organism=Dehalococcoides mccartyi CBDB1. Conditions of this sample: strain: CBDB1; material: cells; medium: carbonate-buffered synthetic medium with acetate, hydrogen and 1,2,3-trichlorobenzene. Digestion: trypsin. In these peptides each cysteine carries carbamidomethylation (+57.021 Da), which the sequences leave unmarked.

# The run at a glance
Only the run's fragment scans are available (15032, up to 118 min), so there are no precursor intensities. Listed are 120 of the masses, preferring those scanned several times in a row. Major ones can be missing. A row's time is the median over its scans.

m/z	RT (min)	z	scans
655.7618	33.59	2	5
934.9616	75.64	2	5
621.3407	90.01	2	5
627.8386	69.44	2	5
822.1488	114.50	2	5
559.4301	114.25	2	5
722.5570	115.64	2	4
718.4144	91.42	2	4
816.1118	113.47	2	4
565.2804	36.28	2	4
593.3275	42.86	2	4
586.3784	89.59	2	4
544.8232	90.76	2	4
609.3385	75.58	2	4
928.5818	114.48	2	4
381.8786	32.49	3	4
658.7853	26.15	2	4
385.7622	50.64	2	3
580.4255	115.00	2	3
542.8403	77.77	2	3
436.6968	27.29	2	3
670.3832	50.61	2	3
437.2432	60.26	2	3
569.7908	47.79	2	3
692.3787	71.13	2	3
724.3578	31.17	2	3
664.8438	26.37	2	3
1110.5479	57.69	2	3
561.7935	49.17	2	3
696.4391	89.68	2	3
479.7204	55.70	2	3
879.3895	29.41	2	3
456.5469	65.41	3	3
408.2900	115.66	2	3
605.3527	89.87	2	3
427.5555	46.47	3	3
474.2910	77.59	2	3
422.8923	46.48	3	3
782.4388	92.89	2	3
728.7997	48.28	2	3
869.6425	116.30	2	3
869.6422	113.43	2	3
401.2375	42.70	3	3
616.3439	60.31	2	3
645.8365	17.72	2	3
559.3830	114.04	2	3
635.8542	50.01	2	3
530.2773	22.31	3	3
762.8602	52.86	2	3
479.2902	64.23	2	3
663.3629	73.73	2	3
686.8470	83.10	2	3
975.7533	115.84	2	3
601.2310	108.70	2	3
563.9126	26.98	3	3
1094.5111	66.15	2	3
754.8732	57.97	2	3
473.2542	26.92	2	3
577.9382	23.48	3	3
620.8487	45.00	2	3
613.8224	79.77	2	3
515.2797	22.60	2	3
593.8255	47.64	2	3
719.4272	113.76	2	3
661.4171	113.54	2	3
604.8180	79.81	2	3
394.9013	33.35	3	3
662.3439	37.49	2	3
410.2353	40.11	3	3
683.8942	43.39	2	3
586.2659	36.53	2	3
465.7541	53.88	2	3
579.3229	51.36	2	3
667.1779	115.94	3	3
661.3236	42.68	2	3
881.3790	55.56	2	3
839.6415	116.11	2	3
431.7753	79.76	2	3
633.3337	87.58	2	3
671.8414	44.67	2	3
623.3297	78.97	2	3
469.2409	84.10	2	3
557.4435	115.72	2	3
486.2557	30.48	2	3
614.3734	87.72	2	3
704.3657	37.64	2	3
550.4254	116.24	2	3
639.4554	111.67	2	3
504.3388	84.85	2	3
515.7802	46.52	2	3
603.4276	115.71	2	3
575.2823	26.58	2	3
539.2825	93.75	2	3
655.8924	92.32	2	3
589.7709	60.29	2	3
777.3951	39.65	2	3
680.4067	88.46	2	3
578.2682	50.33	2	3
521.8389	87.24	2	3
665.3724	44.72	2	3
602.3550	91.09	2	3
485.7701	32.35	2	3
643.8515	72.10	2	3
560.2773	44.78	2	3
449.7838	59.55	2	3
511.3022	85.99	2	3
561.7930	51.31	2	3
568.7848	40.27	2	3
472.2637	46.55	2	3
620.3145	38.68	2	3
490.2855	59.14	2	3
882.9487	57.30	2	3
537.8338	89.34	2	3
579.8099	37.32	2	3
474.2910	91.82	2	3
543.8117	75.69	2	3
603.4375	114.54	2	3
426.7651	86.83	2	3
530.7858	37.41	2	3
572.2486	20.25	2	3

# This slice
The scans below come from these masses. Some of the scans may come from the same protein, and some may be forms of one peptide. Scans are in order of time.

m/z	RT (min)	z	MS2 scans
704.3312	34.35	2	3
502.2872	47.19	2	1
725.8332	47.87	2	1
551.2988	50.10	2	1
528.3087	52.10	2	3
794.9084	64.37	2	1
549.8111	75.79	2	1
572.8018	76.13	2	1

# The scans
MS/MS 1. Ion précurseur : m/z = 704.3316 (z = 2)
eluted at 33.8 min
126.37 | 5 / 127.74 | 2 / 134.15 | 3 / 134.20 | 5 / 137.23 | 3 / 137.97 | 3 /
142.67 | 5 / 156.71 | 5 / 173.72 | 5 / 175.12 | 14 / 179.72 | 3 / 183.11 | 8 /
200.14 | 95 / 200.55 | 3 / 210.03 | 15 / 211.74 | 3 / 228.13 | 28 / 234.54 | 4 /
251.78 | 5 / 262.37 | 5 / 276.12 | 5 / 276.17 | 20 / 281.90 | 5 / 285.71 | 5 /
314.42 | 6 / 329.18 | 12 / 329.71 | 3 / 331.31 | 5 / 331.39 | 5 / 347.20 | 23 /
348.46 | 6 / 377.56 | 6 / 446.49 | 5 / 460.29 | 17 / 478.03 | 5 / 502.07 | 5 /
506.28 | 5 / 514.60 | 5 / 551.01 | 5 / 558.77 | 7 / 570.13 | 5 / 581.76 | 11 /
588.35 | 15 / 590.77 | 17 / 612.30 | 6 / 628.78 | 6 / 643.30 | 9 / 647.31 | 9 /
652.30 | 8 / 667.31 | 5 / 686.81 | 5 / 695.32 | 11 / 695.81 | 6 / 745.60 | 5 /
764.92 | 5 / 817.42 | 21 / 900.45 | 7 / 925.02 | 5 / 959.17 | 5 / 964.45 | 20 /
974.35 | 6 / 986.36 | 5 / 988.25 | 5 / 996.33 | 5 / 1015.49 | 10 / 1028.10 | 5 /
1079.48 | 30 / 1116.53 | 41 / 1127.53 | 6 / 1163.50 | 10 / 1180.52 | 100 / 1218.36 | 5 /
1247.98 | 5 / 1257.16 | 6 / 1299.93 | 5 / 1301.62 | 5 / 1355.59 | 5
Annotated peaks:
175.12,y1+
200.14,a2+
228.13,b2+
276.17,y2+
329.18,b3+
347.20,y3+
460.29,y4+
558.77,y10-CH4SO++
581.76,y10-H2O++
588.35,y5+
590.77,y10++
647.31,y11++
695.32,precursor-H2O++
695.81,precursor-NH3++
817.42,y7+
900.45,y8-CH4SO+
964.45,y8+
1015.49,y9-CH4SO+
1079.48,y9+
1116.53,y10-CH4SO+
1163.50,y10-NH3+
1180.52,y10+
Peptide matches:
  NITDM(ox)NDQLATR, probability 99%

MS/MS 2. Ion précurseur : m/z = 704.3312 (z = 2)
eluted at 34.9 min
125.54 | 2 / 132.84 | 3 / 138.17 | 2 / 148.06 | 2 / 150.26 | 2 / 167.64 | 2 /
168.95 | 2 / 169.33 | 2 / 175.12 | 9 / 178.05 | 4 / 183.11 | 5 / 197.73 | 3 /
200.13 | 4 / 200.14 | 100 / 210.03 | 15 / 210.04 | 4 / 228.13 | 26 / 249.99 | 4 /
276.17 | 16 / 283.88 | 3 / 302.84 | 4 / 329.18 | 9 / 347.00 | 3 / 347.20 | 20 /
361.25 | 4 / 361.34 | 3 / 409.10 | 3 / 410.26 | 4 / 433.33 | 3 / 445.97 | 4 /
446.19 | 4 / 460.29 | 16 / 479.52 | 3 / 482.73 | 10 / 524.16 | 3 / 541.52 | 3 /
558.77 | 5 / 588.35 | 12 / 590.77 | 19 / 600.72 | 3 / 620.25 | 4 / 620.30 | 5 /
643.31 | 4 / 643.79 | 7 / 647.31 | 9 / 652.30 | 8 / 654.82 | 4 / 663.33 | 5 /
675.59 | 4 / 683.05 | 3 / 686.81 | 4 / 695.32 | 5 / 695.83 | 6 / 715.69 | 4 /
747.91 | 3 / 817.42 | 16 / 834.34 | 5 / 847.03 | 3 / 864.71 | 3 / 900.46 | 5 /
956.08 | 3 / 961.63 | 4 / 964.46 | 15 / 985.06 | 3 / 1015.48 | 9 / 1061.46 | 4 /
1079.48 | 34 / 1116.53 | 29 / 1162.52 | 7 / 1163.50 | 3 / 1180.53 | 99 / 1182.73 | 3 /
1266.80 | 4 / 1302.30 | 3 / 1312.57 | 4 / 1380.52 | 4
The same precursor as scan 1. Recurring here: scan 1's y4+, y5+, y7+, y8+, y9+, y10+, y10++ and y11++.
Annotated peaks:
175.12,y1+
200.14,a2+
228.13,b2+
276.17,y2+
329.18,b3+
347.20,y3+
460.29,y4+
482.73,y8++
558.77,y10-CH4SO++
588.35,y5+
590.77,y10++
647.31,y11++
695.32,precursor-H2O++
817.42,y7+
900.46,y8-CH4SO+
964.46,y8+
1015.48,y9-CH4SO+
1061.46,b9+
1079.48,y9+
1116.53,y10-CH4SO+
1162.52,y10-H2O+
1163.50,y10-NH3+
1180.53,y10+
Peptide matches:
  NITDM(ox)NDQLATR, probability 99%

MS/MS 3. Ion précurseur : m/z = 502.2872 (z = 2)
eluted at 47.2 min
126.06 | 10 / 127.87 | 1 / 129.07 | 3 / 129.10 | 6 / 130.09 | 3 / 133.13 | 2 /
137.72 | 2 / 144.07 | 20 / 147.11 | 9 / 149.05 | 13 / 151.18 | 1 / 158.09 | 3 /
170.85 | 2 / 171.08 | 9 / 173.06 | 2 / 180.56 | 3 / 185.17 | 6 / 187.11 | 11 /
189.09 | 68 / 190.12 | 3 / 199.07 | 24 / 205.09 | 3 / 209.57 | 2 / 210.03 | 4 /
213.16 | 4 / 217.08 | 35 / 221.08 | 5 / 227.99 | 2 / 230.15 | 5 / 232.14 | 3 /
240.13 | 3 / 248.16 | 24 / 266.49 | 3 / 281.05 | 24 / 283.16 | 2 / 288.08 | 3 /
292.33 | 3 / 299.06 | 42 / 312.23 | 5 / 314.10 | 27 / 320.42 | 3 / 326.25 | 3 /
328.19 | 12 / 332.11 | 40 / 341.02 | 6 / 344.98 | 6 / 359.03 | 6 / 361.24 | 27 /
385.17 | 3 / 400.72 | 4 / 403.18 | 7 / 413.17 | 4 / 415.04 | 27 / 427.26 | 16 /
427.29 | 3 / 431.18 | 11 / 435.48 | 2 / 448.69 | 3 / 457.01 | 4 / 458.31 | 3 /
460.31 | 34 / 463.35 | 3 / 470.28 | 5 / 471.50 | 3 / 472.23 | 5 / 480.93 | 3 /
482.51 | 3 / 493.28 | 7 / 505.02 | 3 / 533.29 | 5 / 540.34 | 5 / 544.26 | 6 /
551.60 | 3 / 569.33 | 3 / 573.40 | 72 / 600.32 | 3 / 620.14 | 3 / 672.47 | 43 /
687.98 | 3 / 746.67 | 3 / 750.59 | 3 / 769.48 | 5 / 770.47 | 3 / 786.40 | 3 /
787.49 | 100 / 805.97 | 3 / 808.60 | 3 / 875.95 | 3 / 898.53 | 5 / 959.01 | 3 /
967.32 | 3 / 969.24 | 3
Annotated peaks:
129.10,y1-H2O+
130.09,y1-NH3+
147.11,y1+
185.17,int(VI-CO)
189.09,a2+
199.07,b2-H2O+
213.16,int(VI)
217.08,b2+
230.15,y2-H2O+
248.16,y2+
312.23,int(VIV)
314.10,b3-H2O+
326.25,int(IVI)
328.19,int(DVI)
332.11,b3+
361.24,y3+
403.18,a4+
413.17,b4-H2O+
427.26,int(DVIV)
427.29,int(IVIT)
431.18,b4+
460.31,y4+
493.28,precursor-H2O++
544.26,b5+
573.40,y5+
672.47,y6+
769.48,y7-H2O+
770.47,y7-NH3+
787.49,y7+
Peptide matches:
  DTDVIVITK, probability 99%

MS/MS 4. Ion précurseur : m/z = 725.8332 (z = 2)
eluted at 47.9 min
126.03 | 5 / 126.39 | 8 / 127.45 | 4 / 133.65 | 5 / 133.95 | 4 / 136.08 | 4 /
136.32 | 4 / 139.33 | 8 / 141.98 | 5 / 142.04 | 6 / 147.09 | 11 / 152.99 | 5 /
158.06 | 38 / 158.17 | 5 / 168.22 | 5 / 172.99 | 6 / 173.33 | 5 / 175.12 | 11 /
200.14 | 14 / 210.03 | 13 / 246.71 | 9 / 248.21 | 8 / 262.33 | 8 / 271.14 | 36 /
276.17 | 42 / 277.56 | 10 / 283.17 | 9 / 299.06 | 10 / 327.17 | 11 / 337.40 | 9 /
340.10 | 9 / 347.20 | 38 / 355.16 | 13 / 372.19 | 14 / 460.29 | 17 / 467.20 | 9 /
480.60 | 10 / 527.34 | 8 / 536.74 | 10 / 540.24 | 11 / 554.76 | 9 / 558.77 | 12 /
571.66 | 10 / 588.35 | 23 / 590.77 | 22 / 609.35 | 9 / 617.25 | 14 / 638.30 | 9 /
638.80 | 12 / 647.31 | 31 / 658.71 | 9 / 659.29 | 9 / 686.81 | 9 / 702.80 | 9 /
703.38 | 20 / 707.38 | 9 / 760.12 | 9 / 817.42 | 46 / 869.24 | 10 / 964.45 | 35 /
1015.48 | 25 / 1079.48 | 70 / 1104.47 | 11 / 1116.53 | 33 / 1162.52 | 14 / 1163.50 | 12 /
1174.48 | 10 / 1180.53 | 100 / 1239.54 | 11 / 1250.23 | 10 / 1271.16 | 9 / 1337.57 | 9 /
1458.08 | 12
Against scan 1, this peptide measures about 43.00 Da heavier. The peaks in common include scan 1's y4+, y5+, y7+, y8+, y9+, y10+, y10++ and y11++. Shifted by that mass: that scan's b2+ to 271.14, b3+ to 372.19.
Annotated peaks:
158.06,b1+
175.12,y1+
271.14,b2+
276.17,y2+
347.20,y3+
355.16,b3-NH3+
372.19,b3+
460.29,y4+
540.24,y9++
558.77,y10-CH4SO++
588.35,y5+
590.77,y10++
638.30,y11-H2O++
638.80,y11-NH3++
647.31,y11++
703.38,y6+
817.42,y7+
964.45,y8+
1015.48,y9-CH4SO+
1079.48,y9+
1104.47,b9+
1116.53,y10-CH4SO+
1162.52,y10-H2O+
1163.50,y10-NH3+
1180.53,y10+
Peptide matches:
  (carb)-NITDM(ox)NDQLATR, probability 85%
  anything else, probability 15%

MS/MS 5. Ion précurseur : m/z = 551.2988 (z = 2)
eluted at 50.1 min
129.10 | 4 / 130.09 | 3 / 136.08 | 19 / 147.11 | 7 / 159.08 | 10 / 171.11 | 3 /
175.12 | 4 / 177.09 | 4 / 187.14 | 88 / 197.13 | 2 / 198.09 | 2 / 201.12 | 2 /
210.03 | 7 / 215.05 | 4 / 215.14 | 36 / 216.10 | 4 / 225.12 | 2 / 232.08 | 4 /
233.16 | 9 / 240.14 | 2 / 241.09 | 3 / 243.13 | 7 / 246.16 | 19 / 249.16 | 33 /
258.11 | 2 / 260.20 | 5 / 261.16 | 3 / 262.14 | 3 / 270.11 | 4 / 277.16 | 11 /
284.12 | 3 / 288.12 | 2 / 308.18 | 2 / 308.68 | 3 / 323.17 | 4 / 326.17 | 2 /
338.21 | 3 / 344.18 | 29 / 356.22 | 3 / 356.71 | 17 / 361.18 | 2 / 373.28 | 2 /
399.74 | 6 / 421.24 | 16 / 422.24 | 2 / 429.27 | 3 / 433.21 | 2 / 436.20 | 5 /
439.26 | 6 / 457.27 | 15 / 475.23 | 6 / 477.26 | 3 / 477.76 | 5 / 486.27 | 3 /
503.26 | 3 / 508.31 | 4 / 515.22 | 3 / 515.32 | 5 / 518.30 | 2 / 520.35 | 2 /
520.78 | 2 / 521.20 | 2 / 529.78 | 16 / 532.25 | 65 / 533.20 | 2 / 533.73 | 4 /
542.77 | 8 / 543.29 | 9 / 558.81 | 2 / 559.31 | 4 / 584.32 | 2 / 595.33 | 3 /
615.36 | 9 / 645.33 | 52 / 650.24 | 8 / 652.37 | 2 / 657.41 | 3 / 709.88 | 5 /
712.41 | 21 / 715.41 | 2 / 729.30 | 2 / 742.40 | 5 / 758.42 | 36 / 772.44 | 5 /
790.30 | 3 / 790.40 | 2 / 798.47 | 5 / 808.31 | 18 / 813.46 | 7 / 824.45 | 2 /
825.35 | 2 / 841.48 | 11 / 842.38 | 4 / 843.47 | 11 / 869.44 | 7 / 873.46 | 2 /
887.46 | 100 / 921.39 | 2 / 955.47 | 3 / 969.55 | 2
Annotated peaks:
171.11,int(LG)
175.12,y1+
187.14,a2+
197.13,b2-H2O+
215.14,b2+
225.12,int(IE-H2O)
243.13,int(IE)
246.16,y2+
323.17,y6++
326.17,b3-H2O+
338.21,int(IEL-H2O)
344.18,b3+
356.22,int(IEL)
361.18,y3+
429.27,a4+
439.26,b4-H2O+
457.27,b4+
475.23,y4+
515.22,y5-NH3+
532.25,y5+
645.33,y6+
758.42,y7+
869.44,y8-H2O+
887.46,y8+
Peptide matches:
  TIELLGNDAR, probability 99%

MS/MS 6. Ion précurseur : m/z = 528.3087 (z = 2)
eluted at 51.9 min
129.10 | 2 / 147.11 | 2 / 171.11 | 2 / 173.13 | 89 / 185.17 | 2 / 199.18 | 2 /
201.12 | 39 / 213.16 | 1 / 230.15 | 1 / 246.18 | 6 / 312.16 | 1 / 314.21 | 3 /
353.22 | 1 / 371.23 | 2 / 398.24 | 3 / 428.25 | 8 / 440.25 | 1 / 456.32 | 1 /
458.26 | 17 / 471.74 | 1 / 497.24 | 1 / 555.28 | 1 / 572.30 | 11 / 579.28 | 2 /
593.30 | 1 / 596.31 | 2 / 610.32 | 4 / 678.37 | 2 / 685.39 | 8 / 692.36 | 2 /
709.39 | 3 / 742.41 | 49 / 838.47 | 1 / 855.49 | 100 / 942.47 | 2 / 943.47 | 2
Annotated peaks:
129.10,y1-H2O+
147.11,y1+
171.11,int(LG)
173.13,a2+
185.17,int(VL-CO)
201.12,b2+
213.16,int(VL)
246.18,y2+
312.16,int(PDV)
314.21,b3+
353.22,b4-H2O+
371.23,b4+
398.24,int(LGLN)
428.25,y8++
440.25,y4-H2O+
458.26,y4+
555.28,y5-NH3+
572.30,y5+
685.39,y6+
742.41,y7+
838.47,y8-NH3+
855.49,y8+
Peptide matches:
  TVLGLNPDVK, probability 99%

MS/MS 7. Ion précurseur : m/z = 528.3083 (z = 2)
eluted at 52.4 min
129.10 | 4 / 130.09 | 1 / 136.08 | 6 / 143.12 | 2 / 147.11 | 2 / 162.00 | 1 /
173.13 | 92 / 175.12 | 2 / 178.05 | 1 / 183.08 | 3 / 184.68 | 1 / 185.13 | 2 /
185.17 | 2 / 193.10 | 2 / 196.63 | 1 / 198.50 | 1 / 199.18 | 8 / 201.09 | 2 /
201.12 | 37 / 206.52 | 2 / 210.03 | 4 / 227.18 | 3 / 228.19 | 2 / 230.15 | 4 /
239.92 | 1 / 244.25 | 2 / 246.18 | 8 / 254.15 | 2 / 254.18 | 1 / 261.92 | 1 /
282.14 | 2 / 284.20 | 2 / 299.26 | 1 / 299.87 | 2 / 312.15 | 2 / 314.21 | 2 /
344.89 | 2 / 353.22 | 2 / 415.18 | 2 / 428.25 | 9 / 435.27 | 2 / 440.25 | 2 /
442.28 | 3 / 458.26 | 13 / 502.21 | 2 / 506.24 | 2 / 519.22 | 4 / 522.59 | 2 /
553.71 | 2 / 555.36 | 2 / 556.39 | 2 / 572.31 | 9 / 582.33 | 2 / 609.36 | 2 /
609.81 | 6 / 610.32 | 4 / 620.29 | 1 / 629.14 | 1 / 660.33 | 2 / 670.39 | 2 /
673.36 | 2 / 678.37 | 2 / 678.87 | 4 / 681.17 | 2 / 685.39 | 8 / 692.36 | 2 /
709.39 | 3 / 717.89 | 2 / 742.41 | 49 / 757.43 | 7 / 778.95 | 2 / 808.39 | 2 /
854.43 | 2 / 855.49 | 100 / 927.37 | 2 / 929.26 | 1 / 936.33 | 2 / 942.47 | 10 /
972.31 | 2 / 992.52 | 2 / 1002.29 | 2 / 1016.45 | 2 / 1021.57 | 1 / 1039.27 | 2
Same precursor as scan 6. Recurring here: that scan's y1+, y2+, y4+, y5+, y6+, y7+, y8+ and y8++.
Annotated peaks:
129.10,y1-H2O+
130.09,y1-NH3+
147.11,y1+
173.13,a2+
201.12,b2+
246.18,y2+
284.20,int(LGL)
312.15,int(PDV)
314.21,b3+
353.22,b4-H2O+
428.25,y8++
440.25,y4-H2O+
458.26,y4+
572.31,y5+
685.39,y6+
742.41,y7+
855.49,y8+
Peptide matches:
  TVLGLNPDVK, probability 99%

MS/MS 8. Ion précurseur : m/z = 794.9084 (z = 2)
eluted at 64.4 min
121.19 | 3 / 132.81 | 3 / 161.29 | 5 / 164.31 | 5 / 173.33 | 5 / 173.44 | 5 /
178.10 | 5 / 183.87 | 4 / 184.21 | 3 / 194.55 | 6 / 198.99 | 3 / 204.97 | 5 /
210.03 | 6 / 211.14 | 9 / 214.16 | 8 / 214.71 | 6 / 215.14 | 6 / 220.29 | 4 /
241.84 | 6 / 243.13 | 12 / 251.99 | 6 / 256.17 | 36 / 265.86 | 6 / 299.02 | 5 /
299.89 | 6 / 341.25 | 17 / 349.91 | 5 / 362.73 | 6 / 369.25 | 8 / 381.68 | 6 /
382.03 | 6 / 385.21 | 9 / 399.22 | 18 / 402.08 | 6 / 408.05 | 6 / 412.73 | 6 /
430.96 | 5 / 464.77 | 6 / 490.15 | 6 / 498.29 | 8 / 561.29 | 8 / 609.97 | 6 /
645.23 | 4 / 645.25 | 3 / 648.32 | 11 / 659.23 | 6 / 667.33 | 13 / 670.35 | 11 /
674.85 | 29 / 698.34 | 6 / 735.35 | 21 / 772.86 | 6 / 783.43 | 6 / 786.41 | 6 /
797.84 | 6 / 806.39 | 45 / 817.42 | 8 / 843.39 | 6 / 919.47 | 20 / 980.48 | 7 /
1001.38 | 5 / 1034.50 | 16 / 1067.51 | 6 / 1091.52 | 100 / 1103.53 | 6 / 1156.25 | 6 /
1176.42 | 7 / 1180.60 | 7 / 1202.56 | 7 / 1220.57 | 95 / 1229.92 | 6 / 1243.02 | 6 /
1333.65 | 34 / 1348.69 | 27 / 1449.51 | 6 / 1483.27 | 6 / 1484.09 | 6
Annotated peaks:
215.14,int(IE-CO)
243.13,int(IE)
256.17,b3+
341.25,a4+
369.25,b4+
399.22,int(GVIE)
498.29,b5+
561.29,y5+
648.32,y6+
667.33,y13++
670.35,b7+
735.35,y7+
783.43,b8+
806.39,y8+
919.47,y9+
1034.50,y10+
1091.52,y11+
1202.56,y12-H2O+
1220.57,y12+
1333.65,y13+
Peptide matches:
  VGVIEGDIASSVDAEK, probability 99%

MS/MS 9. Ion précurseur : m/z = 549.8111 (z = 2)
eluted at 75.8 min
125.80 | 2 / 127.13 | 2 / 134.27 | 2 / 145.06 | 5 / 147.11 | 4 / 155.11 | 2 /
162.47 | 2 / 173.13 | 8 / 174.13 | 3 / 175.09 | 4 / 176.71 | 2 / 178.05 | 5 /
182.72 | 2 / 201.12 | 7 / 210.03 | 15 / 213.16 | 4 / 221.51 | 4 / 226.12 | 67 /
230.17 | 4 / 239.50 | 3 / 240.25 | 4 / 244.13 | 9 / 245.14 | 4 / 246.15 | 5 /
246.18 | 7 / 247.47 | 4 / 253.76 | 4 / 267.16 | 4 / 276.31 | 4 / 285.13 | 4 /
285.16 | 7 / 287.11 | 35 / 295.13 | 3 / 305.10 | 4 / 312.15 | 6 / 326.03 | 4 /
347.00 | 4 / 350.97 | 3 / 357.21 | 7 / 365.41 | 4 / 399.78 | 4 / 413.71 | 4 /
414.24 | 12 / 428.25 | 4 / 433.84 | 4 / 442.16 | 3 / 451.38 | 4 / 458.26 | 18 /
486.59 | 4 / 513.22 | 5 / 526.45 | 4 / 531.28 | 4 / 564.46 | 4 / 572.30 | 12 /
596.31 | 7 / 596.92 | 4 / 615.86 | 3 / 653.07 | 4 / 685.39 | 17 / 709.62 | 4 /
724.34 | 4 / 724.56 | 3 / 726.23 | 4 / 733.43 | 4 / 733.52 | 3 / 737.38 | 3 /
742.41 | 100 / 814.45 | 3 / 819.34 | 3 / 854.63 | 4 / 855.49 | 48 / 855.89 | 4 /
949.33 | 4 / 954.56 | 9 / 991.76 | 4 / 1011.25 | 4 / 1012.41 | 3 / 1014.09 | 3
Relative to scan 6, the neutral mass is about 43.00 Da heavier. Shared peaks include that scan's y1+, y2+, y4+, y5+, y6+, y7+, y8+ and y8++. Moved by the same mass: that scan's b2+ to 244.13, b3+ to 357.21, b4+ to 414.24.
Annotated peaks:
145.06,b1+
147.11,y1+
213.16,int(VL)
226.12,b2-H2O+
244.13,b2+
246.18,y2+
285.16,int(GLN)
312.15,int(PDV)
357.21,b3+
414.24,b4+
428.25,y8++
458.26,y4+
572.30,y5+
685.39,y6+
742.41,y7+
855.49,y8+
954.56,y9+
Peptide matches:
  (carb)-TVLGLNPDVK, probability 90%

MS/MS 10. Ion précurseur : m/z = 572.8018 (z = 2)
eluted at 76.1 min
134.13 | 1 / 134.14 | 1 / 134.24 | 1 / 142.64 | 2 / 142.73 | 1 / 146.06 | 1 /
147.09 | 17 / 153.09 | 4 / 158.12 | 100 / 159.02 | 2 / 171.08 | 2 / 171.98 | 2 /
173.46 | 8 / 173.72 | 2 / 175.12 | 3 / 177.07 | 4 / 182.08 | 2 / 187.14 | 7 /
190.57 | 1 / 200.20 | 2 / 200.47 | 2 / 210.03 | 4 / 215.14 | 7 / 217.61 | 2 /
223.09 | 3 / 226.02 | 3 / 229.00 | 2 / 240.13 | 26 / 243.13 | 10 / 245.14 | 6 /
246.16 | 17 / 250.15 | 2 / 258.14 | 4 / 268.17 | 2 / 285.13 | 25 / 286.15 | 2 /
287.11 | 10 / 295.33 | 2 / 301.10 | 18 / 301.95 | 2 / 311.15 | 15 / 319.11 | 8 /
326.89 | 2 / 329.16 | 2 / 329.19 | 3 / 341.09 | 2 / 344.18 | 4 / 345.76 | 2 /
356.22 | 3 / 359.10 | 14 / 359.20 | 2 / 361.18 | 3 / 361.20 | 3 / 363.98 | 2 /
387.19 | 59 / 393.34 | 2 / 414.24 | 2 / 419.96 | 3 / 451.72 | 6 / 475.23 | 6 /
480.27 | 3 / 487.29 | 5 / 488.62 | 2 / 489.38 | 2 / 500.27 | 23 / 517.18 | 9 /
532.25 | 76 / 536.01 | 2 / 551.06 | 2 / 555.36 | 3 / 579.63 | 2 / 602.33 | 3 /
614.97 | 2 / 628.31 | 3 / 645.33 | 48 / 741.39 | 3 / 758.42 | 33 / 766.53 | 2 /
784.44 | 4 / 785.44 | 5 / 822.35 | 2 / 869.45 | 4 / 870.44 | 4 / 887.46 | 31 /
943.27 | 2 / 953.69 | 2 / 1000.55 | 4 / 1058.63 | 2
Compared with scan 5, this peptide measures about 43.01 Da heavier. Shared peaks include scan 5's y1+, y2+, y3+, y4+, y5+, y6+, y7+ and y8+. Moved by the same mass: scan 5's b2+ to 258.14, b3+ to 387.19, b4+ to 500.27.
Annotated peaks:
175.12,y1+
215.14,int(IE-CO)
240.13,b2-H2O+
243.13,int(IE)
246.16,y2+
258.14,b2+
356.22,int(IEL)
359.20,a3+
361.18,y3+
387.19,b3+
475.23,y4+
500.27,b4+
532.25,y5+
628.31,y6-NH3+
645.33,y6+
741.39,y7-NH3+
758.42,y7+
869.45,y8-H2O+
870.44,y8-NH3+
887.46,y8+
1000.55,y9+
Peptide matches:
  (carb)-TIELLGNDAR, probability 90%

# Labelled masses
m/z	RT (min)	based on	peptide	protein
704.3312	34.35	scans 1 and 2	NITDM(ox)NDQLATR	hypB
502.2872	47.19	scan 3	DTDVIVITK	hypB
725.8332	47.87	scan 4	(carb)-NITDM(ox)NDQLATR	hypB
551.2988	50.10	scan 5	TIELLGNDAR	hypB
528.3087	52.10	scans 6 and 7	TVLGLNPDVK	hypB
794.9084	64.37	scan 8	VGVIEGDIASSVDAEK	hypB
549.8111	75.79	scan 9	(carb)-TVLGLNPDVK	hypB
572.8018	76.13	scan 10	(carb)-TIELLGNDAR	hypB

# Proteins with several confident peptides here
- Scans 1, 2, 3, 4, 5, 6, 7, 8, 9 and 10: 5 peptides of Hydrogenase accessory protein HypB (hypB, A0A916KN33). These scans cover residues 8-19, 49-74, 156-164 and 181-190 of its 217 residues.